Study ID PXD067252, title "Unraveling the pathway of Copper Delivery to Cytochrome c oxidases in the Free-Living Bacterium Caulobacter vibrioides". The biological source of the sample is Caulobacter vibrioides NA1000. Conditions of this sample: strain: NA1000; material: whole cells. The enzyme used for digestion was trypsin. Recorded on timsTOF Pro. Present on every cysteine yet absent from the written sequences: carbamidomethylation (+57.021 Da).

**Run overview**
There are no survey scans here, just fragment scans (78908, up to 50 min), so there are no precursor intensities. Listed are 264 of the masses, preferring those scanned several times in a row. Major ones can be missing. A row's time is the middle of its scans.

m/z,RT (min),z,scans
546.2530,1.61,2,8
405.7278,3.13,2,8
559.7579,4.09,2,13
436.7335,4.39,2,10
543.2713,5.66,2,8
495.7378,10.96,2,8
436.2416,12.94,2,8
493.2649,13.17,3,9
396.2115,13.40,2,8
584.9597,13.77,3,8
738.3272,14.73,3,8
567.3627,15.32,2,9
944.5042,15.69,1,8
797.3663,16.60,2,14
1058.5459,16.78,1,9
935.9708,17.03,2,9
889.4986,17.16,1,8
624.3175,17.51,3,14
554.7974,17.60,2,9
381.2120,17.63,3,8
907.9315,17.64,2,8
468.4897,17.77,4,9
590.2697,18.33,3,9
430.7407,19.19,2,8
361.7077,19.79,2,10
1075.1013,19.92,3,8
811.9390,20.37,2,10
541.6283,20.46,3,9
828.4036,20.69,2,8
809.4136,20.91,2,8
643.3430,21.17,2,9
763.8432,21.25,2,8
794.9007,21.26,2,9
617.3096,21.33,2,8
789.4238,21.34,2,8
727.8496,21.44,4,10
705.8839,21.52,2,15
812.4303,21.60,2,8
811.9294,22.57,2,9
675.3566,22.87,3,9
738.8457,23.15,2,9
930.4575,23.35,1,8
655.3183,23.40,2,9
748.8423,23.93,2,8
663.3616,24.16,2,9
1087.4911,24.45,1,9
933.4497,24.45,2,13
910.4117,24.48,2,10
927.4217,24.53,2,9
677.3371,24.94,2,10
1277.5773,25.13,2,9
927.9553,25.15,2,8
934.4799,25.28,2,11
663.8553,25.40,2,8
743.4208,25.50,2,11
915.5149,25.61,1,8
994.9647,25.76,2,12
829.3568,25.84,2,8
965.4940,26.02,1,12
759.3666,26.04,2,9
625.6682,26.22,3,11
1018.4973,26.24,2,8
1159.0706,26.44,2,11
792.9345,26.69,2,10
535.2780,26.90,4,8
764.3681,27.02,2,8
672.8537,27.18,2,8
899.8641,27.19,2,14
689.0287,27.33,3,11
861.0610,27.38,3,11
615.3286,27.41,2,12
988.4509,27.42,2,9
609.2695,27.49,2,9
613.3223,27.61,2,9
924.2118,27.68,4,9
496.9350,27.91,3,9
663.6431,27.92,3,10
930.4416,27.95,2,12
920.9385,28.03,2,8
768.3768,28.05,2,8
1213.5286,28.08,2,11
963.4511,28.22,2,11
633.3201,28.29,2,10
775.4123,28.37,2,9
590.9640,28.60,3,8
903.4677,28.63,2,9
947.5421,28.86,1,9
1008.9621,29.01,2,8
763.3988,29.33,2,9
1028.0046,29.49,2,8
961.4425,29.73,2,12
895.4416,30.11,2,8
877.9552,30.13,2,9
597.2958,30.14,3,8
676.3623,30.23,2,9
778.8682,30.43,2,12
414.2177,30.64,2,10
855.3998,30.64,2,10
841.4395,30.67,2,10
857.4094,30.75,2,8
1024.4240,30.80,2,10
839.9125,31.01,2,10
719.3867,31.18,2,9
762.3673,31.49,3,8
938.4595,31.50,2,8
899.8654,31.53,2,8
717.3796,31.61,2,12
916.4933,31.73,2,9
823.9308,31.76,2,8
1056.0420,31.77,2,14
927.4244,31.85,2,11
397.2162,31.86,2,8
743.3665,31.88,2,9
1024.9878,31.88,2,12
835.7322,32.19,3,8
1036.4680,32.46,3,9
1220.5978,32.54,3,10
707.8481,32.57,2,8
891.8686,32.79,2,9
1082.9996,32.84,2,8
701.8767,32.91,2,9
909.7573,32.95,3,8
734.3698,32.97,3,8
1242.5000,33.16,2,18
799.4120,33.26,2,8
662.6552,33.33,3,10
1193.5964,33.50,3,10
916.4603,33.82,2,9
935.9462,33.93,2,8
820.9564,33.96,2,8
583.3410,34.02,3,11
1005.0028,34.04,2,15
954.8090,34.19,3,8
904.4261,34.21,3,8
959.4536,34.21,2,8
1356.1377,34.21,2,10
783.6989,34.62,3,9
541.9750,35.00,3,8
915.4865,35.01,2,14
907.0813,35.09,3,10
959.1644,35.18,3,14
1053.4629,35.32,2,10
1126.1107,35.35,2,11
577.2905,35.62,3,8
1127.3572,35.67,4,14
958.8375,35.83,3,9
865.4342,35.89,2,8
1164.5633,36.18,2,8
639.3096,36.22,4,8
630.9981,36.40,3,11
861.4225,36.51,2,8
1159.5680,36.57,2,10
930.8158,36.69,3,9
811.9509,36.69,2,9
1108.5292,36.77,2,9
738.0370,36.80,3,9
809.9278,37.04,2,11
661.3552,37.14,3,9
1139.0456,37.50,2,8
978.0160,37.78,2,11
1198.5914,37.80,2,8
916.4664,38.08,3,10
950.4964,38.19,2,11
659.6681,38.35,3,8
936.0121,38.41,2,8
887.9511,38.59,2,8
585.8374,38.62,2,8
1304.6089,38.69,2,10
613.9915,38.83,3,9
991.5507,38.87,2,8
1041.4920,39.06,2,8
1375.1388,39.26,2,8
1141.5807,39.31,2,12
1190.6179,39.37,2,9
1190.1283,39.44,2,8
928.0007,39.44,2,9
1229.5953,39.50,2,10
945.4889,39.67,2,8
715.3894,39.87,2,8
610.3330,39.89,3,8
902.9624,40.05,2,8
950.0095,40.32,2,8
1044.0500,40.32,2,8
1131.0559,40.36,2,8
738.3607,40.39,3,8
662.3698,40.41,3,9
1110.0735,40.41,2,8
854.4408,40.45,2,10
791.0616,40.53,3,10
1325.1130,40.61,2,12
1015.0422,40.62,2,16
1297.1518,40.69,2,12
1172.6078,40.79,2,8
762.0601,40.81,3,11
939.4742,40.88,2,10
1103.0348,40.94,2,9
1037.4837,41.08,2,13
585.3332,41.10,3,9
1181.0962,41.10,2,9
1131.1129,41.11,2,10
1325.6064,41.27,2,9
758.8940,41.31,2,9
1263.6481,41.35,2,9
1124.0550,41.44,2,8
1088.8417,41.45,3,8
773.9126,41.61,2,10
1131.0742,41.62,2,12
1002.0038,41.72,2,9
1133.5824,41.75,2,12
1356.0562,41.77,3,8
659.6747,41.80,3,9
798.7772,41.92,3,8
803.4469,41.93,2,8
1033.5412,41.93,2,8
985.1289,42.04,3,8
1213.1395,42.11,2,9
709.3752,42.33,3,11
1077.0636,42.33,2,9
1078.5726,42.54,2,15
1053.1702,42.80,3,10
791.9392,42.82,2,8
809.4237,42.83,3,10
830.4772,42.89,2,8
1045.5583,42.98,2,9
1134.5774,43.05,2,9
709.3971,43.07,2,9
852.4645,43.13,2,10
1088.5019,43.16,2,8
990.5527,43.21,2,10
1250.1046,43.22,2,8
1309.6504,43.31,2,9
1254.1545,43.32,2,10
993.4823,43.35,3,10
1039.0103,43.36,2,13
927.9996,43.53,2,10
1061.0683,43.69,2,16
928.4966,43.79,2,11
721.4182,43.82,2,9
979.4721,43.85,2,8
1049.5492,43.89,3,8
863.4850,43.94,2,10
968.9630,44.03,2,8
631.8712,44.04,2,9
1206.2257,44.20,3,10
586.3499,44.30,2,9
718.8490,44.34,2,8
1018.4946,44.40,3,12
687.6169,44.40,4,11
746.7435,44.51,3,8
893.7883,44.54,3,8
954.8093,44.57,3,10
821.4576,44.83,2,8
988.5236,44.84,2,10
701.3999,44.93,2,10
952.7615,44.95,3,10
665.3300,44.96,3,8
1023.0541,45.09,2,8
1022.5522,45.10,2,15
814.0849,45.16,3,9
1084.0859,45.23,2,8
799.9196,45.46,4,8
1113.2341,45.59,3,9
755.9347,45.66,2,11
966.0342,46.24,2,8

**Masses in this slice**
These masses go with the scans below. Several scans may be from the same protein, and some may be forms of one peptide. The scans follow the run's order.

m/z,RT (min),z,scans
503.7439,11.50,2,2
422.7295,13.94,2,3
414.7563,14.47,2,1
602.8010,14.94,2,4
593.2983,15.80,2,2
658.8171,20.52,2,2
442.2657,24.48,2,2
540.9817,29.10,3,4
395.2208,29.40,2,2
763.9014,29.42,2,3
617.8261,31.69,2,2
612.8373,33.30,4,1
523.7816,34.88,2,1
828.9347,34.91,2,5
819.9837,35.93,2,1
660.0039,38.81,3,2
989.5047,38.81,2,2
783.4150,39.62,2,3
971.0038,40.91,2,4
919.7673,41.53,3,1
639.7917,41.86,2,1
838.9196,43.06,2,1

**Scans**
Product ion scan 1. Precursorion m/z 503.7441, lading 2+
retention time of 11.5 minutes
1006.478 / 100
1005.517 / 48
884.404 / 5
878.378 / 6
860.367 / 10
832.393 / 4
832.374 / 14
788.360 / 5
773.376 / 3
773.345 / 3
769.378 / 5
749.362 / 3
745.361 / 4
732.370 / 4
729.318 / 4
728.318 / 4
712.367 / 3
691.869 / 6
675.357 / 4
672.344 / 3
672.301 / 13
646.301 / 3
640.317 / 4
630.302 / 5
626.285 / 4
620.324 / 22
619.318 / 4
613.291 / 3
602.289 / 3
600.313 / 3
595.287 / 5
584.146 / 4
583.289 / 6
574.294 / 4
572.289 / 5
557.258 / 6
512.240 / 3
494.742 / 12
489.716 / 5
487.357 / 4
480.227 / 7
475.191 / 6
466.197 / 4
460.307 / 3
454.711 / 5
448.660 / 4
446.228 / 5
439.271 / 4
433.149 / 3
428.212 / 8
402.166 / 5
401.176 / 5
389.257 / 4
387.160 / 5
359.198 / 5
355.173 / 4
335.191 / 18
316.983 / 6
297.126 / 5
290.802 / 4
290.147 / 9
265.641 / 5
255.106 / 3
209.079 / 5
Fragment matches: none
Peptide: no peptide assigned

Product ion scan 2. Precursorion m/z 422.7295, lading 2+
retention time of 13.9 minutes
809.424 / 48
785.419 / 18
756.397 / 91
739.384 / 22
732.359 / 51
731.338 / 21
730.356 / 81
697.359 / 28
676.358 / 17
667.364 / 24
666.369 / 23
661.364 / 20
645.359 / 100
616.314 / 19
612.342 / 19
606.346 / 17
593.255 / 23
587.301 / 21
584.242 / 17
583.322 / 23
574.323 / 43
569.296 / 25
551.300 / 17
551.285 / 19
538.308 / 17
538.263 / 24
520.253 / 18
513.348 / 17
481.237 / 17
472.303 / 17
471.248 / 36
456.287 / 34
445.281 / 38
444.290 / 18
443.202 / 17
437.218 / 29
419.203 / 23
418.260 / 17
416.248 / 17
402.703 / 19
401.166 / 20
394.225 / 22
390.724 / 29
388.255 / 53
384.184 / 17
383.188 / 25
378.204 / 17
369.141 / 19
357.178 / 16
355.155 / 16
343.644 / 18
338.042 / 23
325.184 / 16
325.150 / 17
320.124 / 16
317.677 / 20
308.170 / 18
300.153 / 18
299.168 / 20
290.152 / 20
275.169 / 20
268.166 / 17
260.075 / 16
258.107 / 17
Fragment matches:
y3: 275.17
y4: 388.26
y5: 445.28
y6: 574.32
y7: 645.36
y8-NH3: 756.40
y8-H2O²⁺: 378.20
internal-AEG: 258.11
internal-EGLG: 357.18
Peptide: AQAEGLGAK
Estimated confidence: almost certain, 99%
From: DNA ligase (ligA, B8H5Y7)

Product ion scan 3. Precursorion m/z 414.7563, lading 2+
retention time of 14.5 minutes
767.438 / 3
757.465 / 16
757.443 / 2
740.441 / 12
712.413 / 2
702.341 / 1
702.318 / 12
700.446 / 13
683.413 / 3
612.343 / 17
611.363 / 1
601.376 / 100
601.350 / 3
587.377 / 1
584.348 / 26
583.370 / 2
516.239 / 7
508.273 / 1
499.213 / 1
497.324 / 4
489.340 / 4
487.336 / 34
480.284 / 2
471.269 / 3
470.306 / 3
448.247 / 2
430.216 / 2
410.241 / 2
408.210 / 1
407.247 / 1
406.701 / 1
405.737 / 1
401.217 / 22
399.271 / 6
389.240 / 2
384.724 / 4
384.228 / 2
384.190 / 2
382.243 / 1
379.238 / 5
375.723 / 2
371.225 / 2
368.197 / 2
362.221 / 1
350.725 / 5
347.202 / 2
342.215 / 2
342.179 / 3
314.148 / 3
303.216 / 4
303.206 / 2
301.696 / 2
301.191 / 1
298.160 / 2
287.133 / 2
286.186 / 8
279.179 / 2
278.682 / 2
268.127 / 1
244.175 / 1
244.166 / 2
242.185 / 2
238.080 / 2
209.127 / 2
Fragment matches:
y2: 303.22
y4: 487.34
y4²⁺: 244.18
y5: 601.38
y5²⁺: 301.19
y6: 700.45
y6²⁺: 350.73
y7: 757.47
y7²⁺: 379.24
b4: 342.18
y2-NH3: 286.19
y3-NH3: 399.27
y4-NH3: 470.31
y5-NH3: 584.35
y6-NH3: 683.41
y6-NH3²⁺: 342.22
y7-NH3: 740.44
internal-LK: 242.19
Peptide: AGVNALKR
Estimated confidence: almost certain, 99%
From: Isoprenyl transferase (uppS, Q9A707)

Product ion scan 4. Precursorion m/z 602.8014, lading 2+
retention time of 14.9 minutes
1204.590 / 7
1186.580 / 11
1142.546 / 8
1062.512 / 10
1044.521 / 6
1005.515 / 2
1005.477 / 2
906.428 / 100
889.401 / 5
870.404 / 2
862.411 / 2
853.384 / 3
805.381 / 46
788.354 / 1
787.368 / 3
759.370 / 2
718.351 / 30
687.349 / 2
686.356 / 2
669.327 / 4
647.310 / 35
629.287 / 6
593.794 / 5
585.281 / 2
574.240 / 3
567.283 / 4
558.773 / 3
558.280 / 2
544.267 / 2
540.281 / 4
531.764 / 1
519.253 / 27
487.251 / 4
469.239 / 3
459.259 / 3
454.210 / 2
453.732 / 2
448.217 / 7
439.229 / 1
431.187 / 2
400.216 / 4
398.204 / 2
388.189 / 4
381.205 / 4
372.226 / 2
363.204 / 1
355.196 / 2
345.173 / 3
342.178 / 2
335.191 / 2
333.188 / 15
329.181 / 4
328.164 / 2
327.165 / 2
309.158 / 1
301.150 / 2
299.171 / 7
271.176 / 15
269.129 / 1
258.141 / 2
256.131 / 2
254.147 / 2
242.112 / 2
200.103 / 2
Fragment matches:
y3: 333.19
y4: 448.22
y5: 519.25
y6: 647.31
y7: 718.35
y8: 805.38
y9: 906.43
y10: 1005.48
y11: 1062.51
y11²⁺: 531.76
y12²⁺: 567.28
b3: 200.10
b4: 299.17
b5: 400.22
b6: 487.25
b7: 558.28
b8: 686.36
y4-NH3: 431.19
y8-H2O: 787.37
y8-NH3: 788.35
y9-NH3: 889.40
y11-H2O: 1044.52
y12-NH3²⁺: 558.77
b6-H2O: 469.24
b7-H2O: 540.28
b8-NH3: 669.33
a4: 271.18
a5: 372.23
a6: 459.26
precursor-H2O²⁺: 593.79
precursor: 1204.59
internal-AGVT: 329.18
Peptide: AAGVTSAQADASR
Estimated confidence: almost certain, 99%
From: Multidrug resistance protein A, efflux pump (CCNA_03830, A0A0H3CCL9)

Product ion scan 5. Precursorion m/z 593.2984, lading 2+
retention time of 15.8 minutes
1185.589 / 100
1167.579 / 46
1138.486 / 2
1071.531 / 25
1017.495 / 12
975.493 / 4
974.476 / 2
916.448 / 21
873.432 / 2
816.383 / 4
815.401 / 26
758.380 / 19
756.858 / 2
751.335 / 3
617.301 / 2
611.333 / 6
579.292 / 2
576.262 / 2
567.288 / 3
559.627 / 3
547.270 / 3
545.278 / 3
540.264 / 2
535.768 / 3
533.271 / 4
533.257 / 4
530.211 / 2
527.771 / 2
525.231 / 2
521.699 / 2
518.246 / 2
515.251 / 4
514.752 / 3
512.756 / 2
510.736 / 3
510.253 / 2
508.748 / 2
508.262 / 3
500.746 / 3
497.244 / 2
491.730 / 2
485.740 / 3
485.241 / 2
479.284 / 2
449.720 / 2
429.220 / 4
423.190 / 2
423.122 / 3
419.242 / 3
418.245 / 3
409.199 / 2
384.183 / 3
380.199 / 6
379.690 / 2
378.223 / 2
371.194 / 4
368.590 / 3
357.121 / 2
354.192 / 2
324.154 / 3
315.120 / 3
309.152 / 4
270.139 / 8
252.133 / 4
Fragment matches:
y4: 418.25
y5: 533.27
y7: 758.38
y7²⁺: 379.69
y8: 815.40
y9: 916.45
y10: 1017.50
b4: 371.19
y5-H2O: 515.25
y9-H2O²⁺: 449.72
y10-NH3²⁺: 500.75
y11-H2O²⁺: 535.77
b3-H2O: 252.13
b8-NH3: 751.34
precursor: 1185.59
Peptide: PATTGPQDVSGR
Estimated confidence: almost certain, 99%
From: Isoprenyl transferase (uppS, Q9A707)

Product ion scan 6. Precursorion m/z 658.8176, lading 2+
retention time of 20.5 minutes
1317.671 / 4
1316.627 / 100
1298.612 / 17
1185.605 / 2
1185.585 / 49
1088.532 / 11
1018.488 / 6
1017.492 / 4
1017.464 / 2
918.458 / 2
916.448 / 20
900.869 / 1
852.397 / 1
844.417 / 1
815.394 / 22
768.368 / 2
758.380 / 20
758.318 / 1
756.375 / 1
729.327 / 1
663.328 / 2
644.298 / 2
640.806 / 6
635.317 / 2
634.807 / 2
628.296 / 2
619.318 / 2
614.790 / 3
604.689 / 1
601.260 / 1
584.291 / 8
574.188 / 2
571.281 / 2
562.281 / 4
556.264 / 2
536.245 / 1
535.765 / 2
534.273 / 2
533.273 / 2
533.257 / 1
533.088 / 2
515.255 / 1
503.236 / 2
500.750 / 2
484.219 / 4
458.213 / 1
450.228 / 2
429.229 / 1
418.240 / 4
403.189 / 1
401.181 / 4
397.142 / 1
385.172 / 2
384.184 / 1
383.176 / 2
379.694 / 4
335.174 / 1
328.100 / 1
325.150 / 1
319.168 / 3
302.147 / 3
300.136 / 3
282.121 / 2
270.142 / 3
Relative to scan 5, this peptide measures about 131.04 Da heavier. The peaks in common include scan 5's y4, y5, y7, y7²⁺, y8, y9 and y10.
Fragment matches:
y3: 319.17
y4: 418.24
y5: 533.27
y7: 758.38
y7²⁺: 379.69
y8: 815.39
y9: 916.45
y10: 1017.49
y11: 1088.53
y12: 1185.59
b3: 300.14
b4: 401.18
y3-NH3: 302.15
y5-H2O: 515.26
y6-NH3: 644.30
y11-H2O²⁺: 535.77
y12-H2O²⁺: 584.29
b4-H2O: 383.18
b5-H2O: 484.22
precursor: 1316.63
internal-TGPQ: 384.18
Peptide: MPATTGPQDVSGR
Estimated confidence: almost certain, 99%
From: Isoprenyl transferase (uppS, Q9A707)

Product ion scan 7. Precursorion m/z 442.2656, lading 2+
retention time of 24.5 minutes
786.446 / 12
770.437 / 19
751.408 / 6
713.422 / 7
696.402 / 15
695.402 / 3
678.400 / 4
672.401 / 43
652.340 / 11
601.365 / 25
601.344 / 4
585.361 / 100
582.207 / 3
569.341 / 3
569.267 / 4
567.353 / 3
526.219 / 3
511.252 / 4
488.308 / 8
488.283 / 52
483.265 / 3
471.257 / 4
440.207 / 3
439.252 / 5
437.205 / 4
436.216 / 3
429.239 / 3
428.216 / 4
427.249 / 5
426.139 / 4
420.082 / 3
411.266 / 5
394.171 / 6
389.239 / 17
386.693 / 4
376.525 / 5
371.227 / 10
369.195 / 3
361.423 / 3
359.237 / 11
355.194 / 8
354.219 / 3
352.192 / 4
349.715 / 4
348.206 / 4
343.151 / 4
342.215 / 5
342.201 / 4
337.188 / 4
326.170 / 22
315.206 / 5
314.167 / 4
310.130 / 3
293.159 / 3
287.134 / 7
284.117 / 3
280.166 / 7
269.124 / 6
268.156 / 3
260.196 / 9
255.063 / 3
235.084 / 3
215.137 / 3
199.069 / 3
Fragment matches:
y2: 260.20
y3: 389.24
y4: 488.31
y5: 585.36
y6: 713.42
y7: 770.44
y3-H2O: 371.23
y5-H2O: 567.35
y6-H2O: 695.40
y6-NH3: 696.40
y6-H2O²⁺: 348.21
internal-PVE: 326.17
internal-VEI: 342.20
internal-PVEI: 439.25
Peptide: IGQPVEIK
Estimated confidence: almost certain, 99%
From: Multidrug resistance protein A, efflux pump (CCNA_03830, A0A0H3CCL9)

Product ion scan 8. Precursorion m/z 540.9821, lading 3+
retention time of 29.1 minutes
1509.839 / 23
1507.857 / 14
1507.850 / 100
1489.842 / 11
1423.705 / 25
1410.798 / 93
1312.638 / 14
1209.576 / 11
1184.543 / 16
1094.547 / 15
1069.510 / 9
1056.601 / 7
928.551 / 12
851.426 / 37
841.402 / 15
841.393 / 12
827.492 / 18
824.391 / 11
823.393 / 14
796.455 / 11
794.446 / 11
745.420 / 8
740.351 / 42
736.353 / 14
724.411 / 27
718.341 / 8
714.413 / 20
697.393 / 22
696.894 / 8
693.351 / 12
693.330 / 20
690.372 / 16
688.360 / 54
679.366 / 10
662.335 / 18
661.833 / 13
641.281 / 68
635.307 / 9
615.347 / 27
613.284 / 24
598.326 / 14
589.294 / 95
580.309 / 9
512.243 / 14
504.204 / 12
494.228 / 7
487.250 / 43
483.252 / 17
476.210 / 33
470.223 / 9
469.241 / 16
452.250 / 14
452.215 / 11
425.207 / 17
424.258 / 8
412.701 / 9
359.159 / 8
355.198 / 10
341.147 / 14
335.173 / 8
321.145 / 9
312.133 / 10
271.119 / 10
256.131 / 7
Fragment matches:
y4: 487.25
y5: 615.35
y6: 714.41
y7: 827.49
y8: 928.55
y9: 1056.60
y13: 1410.80
y14: 1507.85
b8: 794.45
y4-H2O: 469.24
y4-NH3: 470.22
y5-NH3: 598.33
y6-NH3: 697.39
y13-H2O²⁺: 696.89
y14-H2O: 1489.84
y14-H2O²⁺: 745.42
internal-PGT: 256.13
internal-PEN: 341.15
internal-KPE: 355.20
internal-PPGTV: 452.25
internal-PPGTVQ: 580.31
Peptide: LPPGTVQTLVKPENK
Estimated confidence: almost certain, 99%
From: Fasciclin domain cell surface protein (CCNA_00419, A0A0H3C6U7)
Probable second peptide in the scan: MRHSEVTLDDKYVLEDGR, charge 4, m/z 541.52; its peaks: b3 425.21, y4 476.21, b4 512.24, y5 589.29, b5 641.28, y6 688.36, b6 740.35, b7 841.40, y7 851.43, b9 1069.51, y9 1094.55, b10 1184.54, y10 1209.58, b11 1312.64, y12 1423.71

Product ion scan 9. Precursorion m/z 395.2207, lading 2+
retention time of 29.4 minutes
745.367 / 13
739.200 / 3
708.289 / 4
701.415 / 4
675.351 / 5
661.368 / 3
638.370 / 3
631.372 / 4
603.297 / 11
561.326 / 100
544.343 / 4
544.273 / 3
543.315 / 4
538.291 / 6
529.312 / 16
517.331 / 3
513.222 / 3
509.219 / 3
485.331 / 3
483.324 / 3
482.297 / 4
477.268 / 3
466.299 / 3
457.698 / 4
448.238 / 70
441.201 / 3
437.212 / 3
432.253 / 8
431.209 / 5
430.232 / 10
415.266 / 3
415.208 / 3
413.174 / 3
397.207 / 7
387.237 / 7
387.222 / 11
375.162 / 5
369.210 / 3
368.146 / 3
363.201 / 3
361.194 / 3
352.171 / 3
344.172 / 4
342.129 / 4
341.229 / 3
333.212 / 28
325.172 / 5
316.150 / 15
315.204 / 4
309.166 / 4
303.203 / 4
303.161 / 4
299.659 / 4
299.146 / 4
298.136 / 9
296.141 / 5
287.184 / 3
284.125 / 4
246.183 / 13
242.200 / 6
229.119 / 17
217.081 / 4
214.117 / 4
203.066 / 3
Fragment matches:
y2: 246.18
y3: 333.21
y4: 448.24
y5: 561.33
b2: 229.12
y3-H2O: 315.20
y4-H2O: 430.23
y4-NH3: 431.21
y5-H2O: 543.32
internal-DS: 203.07
internal-IDS: 316.15
Peptide: DLIDSVK
Estimated confidence: almost certain, 98%
From: Lysine--tRNA ligase (lysS, B8GXH3)

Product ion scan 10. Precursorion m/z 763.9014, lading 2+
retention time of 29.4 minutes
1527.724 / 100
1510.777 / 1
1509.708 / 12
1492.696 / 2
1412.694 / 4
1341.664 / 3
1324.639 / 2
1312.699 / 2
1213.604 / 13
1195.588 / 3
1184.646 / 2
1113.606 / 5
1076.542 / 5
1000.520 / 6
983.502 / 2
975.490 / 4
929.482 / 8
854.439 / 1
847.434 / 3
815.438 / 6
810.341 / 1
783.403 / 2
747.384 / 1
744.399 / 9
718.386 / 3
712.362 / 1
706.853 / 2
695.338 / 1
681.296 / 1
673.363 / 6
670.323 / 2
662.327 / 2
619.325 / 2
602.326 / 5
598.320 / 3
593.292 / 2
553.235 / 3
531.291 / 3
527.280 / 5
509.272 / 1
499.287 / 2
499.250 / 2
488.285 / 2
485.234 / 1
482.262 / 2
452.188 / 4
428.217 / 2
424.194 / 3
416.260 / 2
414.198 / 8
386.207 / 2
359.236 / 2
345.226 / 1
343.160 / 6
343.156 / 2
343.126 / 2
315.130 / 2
Fragment matches:
y3: 345.23
y4: 416.26
y5: 531.29
y6: 602.33
y7: 673.36
y8: 744.40
y9: 815.44
y10: 929.48
y11: 1000.52
y12: 1113.61
y13: 1184.65
y14: 1312.70
b3: 343.16
b4: 414.20
b5: 527.28
b6: 598.32
b7: 712.36
b8: 783.40
b9: 854.44
y11-NH3: 983.50
b5-H2O: 509.27
b7-NH3: 695.34
a4: 386.21
a5: 499.29
internal-DQAI: 428.22
Peptide: VDQAIANAAAADAAVR
Estimated confidence: almost certain, 99%
From: Multidrug resistance protein A, efflux pump (CCNA_03830, A0A0H3CCL9)
Probable second peptide in the scan: DAQHTQEVMEALR, charge 2, m/z 764.37; its peaks: b3 315.13, b4 452.19, y4 488.29, b5 553.24, y5 619.33, b6 681.30, b7 810.34, y7 847.43, y8 975.49, y9 1076.54, y10 1213.60, y11 1341.66, y12 1412.69

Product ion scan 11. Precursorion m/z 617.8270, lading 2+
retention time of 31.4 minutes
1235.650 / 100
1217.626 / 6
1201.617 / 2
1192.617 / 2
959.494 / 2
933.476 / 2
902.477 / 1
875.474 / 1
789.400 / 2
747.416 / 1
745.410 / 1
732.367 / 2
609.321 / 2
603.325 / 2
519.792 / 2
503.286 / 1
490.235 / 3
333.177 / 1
Fragment matches:
y3: 333.18
y5: 503.29
y7: 745.41
b4: 490.24
b5: 603.33
b6: 732.37
b8: 902.48
b9: 959.49
Peptide: RAFDIEGLGEK
Estimated confidence: highly likely, 90%
From: DNA ligase (ligA, B8H5Y7)

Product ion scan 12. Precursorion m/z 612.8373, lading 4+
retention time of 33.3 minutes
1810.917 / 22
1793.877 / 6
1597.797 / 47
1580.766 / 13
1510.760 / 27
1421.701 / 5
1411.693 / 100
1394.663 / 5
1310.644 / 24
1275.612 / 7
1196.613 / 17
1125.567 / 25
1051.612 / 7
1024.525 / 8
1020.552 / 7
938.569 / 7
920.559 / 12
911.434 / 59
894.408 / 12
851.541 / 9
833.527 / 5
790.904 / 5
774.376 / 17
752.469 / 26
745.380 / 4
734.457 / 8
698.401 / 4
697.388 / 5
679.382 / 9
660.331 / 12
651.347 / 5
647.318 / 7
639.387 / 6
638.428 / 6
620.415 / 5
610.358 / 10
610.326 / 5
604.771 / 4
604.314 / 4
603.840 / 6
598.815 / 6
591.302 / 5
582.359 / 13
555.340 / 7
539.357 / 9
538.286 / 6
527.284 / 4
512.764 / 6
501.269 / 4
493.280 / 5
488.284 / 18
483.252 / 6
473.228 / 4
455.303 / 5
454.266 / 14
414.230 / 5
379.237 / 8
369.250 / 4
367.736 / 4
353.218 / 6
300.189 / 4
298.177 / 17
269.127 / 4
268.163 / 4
Fragment matches:
y4: 488.28
y6: 660.33
y7: 774.38
y8: 911.43
y9: 1024.53
y9²⁺: 512.76
y10: 1125.57
y11: 1196.61
y11²⁺: 598.82
y12: 1310.64
y13: 1411.69
y14: 1510.76
y15: 1597.80
y18: 1810.92
y18³⁺: 604.31
b5: 539.36
b6: 638.43
b8: 752.47
b9: 851.54
b10: 938.57
y8-NH3: 894.41
y12-NH3²⁺: 647.32
y13-NH3: 1394.66
y15-NH3: 1580.77
y18-NH3: 1793.88
b6-H2O: 620.42
b8-H2O: 734.46
b8-H2O²⁺: 367.74
b9-H2O: 833.53
b10-H2O: 920.56
internal-PVT: 298.18
internal-PVTVG: 454.27
Peptide: LKPVTVGGVSVTNATLHNGDEIAR
Estimated confidence: almost certain, 99%
From: DNA ligase (ligA, B8H5Y7)

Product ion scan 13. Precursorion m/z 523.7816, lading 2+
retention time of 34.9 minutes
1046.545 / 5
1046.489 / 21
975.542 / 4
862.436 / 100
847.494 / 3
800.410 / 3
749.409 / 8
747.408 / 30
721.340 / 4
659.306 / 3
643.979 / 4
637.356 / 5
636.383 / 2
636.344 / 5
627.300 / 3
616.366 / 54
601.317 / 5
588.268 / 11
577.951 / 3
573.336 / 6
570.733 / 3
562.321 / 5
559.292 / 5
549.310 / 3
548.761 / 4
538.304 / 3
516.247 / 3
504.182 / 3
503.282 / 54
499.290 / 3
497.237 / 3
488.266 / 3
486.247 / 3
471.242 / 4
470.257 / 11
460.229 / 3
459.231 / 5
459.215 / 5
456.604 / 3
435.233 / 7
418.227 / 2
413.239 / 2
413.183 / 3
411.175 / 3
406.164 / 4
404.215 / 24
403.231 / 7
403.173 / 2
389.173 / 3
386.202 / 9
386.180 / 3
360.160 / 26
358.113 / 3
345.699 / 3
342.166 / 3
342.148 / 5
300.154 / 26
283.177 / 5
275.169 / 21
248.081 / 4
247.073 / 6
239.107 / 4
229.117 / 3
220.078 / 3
Fragment matches:
y3: 275.17
y4: 404.22
y5: 503.28
y6: 616.37
y7: 747.41
y8: 862.44
y9²⁺: 488.27
b3: 300.15
y4-H2O: 386.20
b4-H2O: 413.18
internal-LD: 229.12
internal-DM: 247.07
internal-LDM: 360.16
internal-LVEA: 413.24
Peptide: ALDMLVEAGK
Estimated confidence: almost certain, 99%
From: DNA ligase (ligA, B8H5Y7)

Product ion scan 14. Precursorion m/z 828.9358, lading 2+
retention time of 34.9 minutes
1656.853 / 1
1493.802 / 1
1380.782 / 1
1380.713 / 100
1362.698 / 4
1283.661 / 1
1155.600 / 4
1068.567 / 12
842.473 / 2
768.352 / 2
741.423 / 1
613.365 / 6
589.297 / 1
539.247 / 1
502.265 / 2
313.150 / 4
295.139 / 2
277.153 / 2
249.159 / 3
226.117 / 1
Fragment matches:
y5: 613.37
y6: 741.42
y7: 842.47
y9: 1068.57
y10: 1155.60
y12: 1283.66
y13: 1380.71
y14: 1493.80
b2: 277.15
b5: 502.27
b6: 589.30
y13-H2O: 1362.70
a2: 249.16
precursor: 1656.85
internal-QP: 226.12
internal-PGAS: 313.15
internal-PGASPE: 539.25
Peptide: YIPGASPETQPLLDR
Estimated confidence: almost certain, 99%
From: Lysine--tRNA ligase (lysS, B8GXH3)

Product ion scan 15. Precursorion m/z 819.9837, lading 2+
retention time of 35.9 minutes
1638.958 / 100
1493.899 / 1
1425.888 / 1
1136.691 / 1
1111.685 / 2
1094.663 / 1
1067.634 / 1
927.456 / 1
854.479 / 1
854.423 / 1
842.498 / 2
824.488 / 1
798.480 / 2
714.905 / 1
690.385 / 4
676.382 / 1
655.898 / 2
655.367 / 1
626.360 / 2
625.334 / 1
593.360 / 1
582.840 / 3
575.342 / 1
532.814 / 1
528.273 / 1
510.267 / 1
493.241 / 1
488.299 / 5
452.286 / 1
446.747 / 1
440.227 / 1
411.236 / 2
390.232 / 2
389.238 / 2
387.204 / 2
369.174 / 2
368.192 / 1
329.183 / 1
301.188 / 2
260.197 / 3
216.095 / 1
Fragment matches:
y2: 260.20
y3: 389.24
y4: 488.30
y5: 575.34
y8: 842.50
y10: 1111.69
y13²⁺: 655.90
b2: 216.10
b3: 329.18
b6: 528.27
b11²⁺: 532.81
b14²⁺: 690.39
y8-H2O: 824.49
y10-NH3: 1094.66
b4-H2O: 368.19
b4-NH3: 369.17
b6-H2O: 510.27
b8-H2O²⁺: 390.23
a3: 301.19
precursor: 1638.96
Peptide: SQLGAALRPGLSVEIK
Estimated confidence: almost certain, 99%
From: Multidrug resistance protein A, efflux pump (CCNA_03830, A0A0H3CCL9)

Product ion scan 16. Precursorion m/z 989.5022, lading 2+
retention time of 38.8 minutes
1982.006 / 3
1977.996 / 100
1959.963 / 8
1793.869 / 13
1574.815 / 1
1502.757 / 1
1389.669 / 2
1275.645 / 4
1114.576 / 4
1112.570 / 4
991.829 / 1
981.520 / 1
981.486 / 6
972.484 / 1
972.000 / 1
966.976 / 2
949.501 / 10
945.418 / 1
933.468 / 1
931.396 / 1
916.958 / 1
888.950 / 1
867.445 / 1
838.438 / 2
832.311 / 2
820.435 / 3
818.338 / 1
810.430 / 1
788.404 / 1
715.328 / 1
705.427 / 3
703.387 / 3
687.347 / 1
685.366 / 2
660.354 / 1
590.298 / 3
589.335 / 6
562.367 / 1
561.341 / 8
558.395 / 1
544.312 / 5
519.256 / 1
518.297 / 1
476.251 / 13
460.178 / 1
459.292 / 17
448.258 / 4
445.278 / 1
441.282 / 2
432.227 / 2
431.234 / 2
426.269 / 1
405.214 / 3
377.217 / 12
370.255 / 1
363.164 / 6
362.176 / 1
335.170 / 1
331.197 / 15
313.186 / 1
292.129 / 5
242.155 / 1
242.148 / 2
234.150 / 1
Fragment matches:
y3: 331.20
y4: 459.29
y6: 705.43
y8: 949.50
y9: 1112.57
y10: 1275.65
y11: 1389.67
y12: 1502.76
y15: 1793.87
b3: 242.15
b4: 405.21
b5: 476.25
b6: 589.34
b7: 703.39
y3-H2O: 313.19
y4-H2O: 441.28
b7-H2O: 685.37
a4: 377.22
a5: 448.26
a6: 561.34
precursor: 1978.00
internal-AGY: 292.13
internal-AGYA: 363.16
Peptide: LAGYAINYYEDFVKPSK
Estimated confidence: almost certain, 99%
From: Lysine--tRNA ligase (lysS, B8GXH3)

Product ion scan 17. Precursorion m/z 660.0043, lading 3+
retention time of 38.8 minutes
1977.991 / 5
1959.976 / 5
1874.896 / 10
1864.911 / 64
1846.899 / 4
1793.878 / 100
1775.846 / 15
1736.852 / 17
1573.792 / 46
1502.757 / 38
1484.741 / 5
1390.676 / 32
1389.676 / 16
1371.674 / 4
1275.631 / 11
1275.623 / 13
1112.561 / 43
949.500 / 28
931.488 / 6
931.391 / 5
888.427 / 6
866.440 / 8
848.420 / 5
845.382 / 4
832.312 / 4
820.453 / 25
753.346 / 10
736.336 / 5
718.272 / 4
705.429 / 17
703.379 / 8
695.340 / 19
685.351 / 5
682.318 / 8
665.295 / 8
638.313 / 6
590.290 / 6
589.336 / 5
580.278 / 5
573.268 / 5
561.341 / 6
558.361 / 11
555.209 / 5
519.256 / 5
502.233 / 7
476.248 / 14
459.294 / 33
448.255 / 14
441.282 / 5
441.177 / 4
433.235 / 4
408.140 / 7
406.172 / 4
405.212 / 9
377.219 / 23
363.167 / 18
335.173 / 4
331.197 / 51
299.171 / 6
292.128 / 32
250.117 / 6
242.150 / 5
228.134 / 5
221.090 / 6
Same neutral mass as scan 16, at another charge and at about the same time. The peaks in common include scan 16's y4, y6, y8, y9, y10, y11, y12 and y15.
Fragment matches:
y3: 331.20
y4: 459.29
y5: 558.36
y6: 705.43
y7: 820.45
y8: 949.50
y9: 1112.56
y10: 1275.62
y10²⁺: 638.31
y11: 1389.68
y11²⁺: 695.34
y12: 1502.76
y13: 1573.79
y14: 1736.85
y15: 1793.88
y16: 1864.91
b3: 242.15
b4: 405.21
b5: 476.25
b6: 589.34
b7: 703.38
b8: 866.44
y4-H2O: 441.28
y8-H2O: 931.49
y12-H2O: 1484.74
y15-H2O: 1775.85
y15-H2O²⁺: 888.43
y16-H2O: 1846.90
b8-H2O: 848.42
a4: 377.22
a5: 448.26
a6: 561.34
precursor: 1977.99
internal-GY: 221.09
internal-IN: 228.13
internal-AGY: 292.13
internal-AIN: 299.17
internal-AGYA: 363.17
internal-YED: 408.14
internal-NYY: 441.18
internal-YEDF: 555.21
Peptide: LAGYAINYYEDFVKPSK
Estimated confidence: almost certain, 99%
From: Lysine--tRNA ligase (lysS, B8GXH3)

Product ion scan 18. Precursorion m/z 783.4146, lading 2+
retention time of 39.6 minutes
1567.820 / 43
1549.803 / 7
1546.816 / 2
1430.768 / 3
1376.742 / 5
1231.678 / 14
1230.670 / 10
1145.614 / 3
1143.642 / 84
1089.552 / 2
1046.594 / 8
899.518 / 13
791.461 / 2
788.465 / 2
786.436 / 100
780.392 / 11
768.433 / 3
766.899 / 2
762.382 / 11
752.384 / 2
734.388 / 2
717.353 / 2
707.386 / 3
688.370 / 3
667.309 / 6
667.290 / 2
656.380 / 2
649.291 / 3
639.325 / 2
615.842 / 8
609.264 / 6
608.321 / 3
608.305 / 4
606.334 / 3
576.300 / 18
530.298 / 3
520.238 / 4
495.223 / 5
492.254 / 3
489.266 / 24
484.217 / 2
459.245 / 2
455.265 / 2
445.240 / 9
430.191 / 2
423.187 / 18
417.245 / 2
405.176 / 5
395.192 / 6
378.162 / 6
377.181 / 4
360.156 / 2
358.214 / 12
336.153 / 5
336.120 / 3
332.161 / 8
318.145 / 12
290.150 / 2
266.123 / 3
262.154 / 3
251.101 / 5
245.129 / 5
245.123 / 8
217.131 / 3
Fragment matches:
y5: 489.27
y6: 576.30
y8: 786.44
y9: 899.52
y10: 1046.59
y11: 1143.64
y12: 1230.67
y12²⁺: 615.84
b3: 336.15
b4: 423.19
b5: 520.24
b6: 667.31
b7: 780.39
y13-H2O²⁺: 688.37
b3-H2O: 318.15
b4-H2O: 405.18
b7-H2O: 762.38
a4: 395.19
internal-PF: 245.13
internal-YS: 251.10
internal-SPF: 332.16
internal-PFL: 358.21
internal-PFLP: 455.27
internal-YSPF: 495.22
y12 13C: 1231.68
Peptide: ATYSPFLPISPSTGK
Estimated confidence: almost certain, 99%
From: Lysine--tRNA ligase (lysS, B8GXH3)

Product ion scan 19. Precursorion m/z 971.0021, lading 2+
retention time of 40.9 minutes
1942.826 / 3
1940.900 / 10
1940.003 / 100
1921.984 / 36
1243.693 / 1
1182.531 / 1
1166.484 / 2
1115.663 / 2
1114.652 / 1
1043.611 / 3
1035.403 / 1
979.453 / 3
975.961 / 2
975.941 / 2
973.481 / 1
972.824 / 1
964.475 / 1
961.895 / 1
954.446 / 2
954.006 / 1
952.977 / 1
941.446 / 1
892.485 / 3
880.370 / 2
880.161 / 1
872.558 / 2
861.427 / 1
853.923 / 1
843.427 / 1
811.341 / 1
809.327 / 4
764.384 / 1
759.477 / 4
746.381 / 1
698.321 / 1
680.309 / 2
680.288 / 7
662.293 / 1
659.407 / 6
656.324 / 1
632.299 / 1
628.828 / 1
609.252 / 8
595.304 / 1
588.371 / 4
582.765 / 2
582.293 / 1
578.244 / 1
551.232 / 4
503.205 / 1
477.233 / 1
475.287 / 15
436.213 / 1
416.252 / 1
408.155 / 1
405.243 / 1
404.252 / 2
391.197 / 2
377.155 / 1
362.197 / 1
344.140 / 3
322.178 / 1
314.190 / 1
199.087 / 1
Fragment matches: none
Peptide: unassigned
Several fragments fit a peptide of similar m/z: QPIDDGAEAGDIVAIAGLSK, charge 2, m/z 970.50; its peaks: y4 404.25, y5 475.29, y6 588.37, y7 659.41, y11 1043.61, y12 1114.65, b12 1182.53, y13 1243.69

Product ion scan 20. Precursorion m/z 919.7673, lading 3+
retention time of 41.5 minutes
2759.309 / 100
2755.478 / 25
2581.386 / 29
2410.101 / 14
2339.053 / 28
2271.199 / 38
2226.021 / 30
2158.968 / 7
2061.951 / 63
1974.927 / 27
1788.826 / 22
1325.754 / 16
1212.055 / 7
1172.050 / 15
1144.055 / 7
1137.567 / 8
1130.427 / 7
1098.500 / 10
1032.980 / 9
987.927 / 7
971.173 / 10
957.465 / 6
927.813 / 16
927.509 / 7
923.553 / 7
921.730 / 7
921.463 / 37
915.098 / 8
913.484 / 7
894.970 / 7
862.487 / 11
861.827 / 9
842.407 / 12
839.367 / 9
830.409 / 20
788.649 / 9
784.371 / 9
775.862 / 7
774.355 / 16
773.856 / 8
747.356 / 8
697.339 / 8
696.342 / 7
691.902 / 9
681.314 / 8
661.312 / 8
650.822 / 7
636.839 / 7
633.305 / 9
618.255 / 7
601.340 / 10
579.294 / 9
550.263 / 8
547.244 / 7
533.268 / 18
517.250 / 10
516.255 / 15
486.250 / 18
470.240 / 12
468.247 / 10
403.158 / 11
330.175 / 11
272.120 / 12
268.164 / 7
Fragment matches:
y16²⁺: 773.86
y17²⁺: 830.41
y18: 1788.83
y19: 1974.93
y20: 2061.95
y22: 2339.05
y23: 2410.10
b5: 533.27
b6: 696.34
b9: 1098.50
y5-NH3: 486.25
y7-H2O: 697.34
b3-H2O: 330.18
b5-NH3: 516.26
Peptide: FSLANYSWELPEGGAPHGEDPLDGAK
Estimated confidence: highly likely, 90%
From: GDP-mannose pyrophosphatase (CCNA_02735, A0A0H3CBD9)

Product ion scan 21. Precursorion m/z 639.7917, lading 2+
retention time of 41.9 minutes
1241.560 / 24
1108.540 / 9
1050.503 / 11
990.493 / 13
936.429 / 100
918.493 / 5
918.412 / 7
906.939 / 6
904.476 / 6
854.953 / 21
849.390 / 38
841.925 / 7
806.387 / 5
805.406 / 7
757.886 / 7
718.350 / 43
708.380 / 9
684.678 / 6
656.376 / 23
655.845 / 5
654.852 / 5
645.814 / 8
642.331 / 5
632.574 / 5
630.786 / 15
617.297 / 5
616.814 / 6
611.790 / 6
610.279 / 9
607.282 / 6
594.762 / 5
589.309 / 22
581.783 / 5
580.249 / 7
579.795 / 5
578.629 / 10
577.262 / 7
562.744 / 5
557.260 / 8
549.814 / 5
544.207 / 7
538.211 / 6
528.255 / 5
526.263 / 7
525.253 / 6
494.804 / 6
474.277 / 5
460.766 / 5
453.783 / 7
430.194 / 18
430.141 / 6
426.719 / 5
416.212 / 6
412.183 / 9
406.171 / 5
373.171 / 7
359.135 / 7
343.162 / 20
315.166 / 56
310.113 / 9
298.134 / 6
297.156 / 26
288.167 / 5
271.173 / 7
Fragment matches:
y3: 474.28
y4: 589.31
y5: 718.35
y6: 849.39
y7: 936.43
y8²⁺: 525.25
b4: 343.16
b5: 430.19
y2-NH3: 271.17
y7-H2O: 918.41
b5-H2O: 412.18
b6-NH3: 544.21
a4: 315.17
precursor-H2O²⁺: 630.79
internal-N(deam)GLS: 373.17
Peptide: GN(deam)GLSMEDWLR
Estimated confidence: highly likely, 95%
From: Lysine--tRNA ligase (lysS, B8GXH3)

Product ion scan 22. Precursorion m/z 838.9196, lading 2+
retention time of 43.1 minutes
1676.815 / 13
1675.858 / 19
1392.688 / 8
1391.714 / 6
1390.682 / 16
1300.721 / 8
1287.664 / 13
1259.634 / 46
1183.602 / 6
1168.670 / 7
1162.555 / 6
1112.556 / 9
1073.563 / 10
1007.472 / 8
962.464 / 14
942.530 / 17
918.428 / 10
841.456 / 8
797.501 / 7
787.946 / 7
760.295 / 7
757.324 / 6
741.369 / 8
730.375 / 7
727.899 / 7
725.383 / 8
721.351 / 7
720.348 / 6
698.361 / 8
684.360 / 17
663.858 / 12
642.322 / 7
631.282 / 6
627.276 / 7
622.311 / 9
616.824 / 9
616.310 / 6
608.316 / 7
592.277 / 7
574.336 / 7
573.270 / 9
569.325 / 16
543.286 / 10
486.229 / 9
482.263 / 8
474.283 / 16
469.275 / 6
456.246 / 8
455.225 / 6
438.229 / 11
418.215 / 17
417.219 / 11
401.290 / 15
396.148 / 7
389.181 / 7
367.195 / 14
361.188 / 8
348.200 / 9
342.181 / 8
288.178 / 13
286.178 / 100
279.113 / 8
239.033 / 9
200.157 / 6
Fragment matches: none
Peptide: no reliable match
Several fragments fit a peptide of similar m/z: SPLSALDKNDAFMPLG, charge 2, m/z 838.42; its peaks: y3 286.18, y4 417.22, b5 456.25, b6 569.33, b7 684.36, b11 1112.56, b12 1259.63

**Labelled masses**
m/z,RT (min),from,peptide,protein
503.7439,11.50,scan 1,no label,-
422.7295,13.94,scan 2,AQAEGLGAK,ligA
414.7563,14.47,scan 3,AGVNALKR,uppS
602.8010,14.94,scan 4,AAGVTSAQADASR,"Multidrug resistance protein A, efflux pump (A0A0H3CCL9)"
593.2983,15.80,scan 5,PATTGPQDVSGR,uppS
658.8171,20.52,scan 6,MPATTGPQDVSGR,uppS
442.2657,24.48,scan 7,IGQPVEIK,"Multidrug resistance protein A, efflux pump (A0A0H3CCL9)"
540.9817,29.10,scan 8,LPPGTVQTLVKPENK,Fasciclin domain cell surface protein (A0A0H3C6U7)
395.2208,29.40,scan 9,DLIDSVK,lysS
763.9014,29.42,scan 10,VDQAIANAAAADAAVR,"Multidrug resistance protein A, efflux pump (A0A0H3CCL9)"
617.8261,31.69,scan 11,RAFDIEGLGEK,ligA
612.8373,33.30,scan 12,LKPVTVGGVSVTNATLHNGDEIAR,ligA
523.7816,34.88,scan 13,ALDMLVEAGK,ligA
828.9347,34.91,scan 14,YIPGASPETQPLLDR,lysS
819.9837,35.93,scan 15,SQLGAALRPGLSVEIK,"Multidrug resistance protein A, efflux pump (A0A0H3CCL9)"
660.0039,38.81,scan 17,LAGYAINYYEDFVKPSK,lysS
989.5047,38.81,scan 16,LAGYAINYYEDFVKPSK,lysS
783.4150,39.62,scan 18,ATYSPFLPISPSTGK,lysS
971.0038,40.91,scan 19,no label,-
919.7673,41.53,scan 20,FSLANYSWELPEGGAPHGEDPLDGAK,GDP-mannose pyrophosphatase (A0A0H3CBD9)
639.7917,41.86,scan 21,GN(deam)GLSMEDWLR,lysS
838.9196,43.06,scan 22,no label,-

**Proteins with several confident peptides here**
- Scans 2, 11, 12 and 13: 4 peptides of DNA ligase (ligA, B8H5Y7). These scans cover residues 355-378, 466-476, 591-600 and 731-739 of its 783 residues.
- Scans 3, 5 and 6: 3 peptides of Isoprenyl transferase (uppS, Q9A707). These scans cover residues 1-13 and 49-56 of its 259 residues.
- Scans 4, 7, 10 and 15: 4 peptides of Multidrug resistance protein A, efflux pump (CCNA_03830, A0A0H3CCL9). These scans cover residues 90-105, 122-134, 267-274 and 326-341 of its 369 residues.
- Scans 9, 14, 16, 17, 18 and 21: 5 peptides of Lysine--tRNA ligase (lysS, B8GXH3). These scans cover residues 211-225, 285-291, 326-336 and 431-462 of its 552 residues.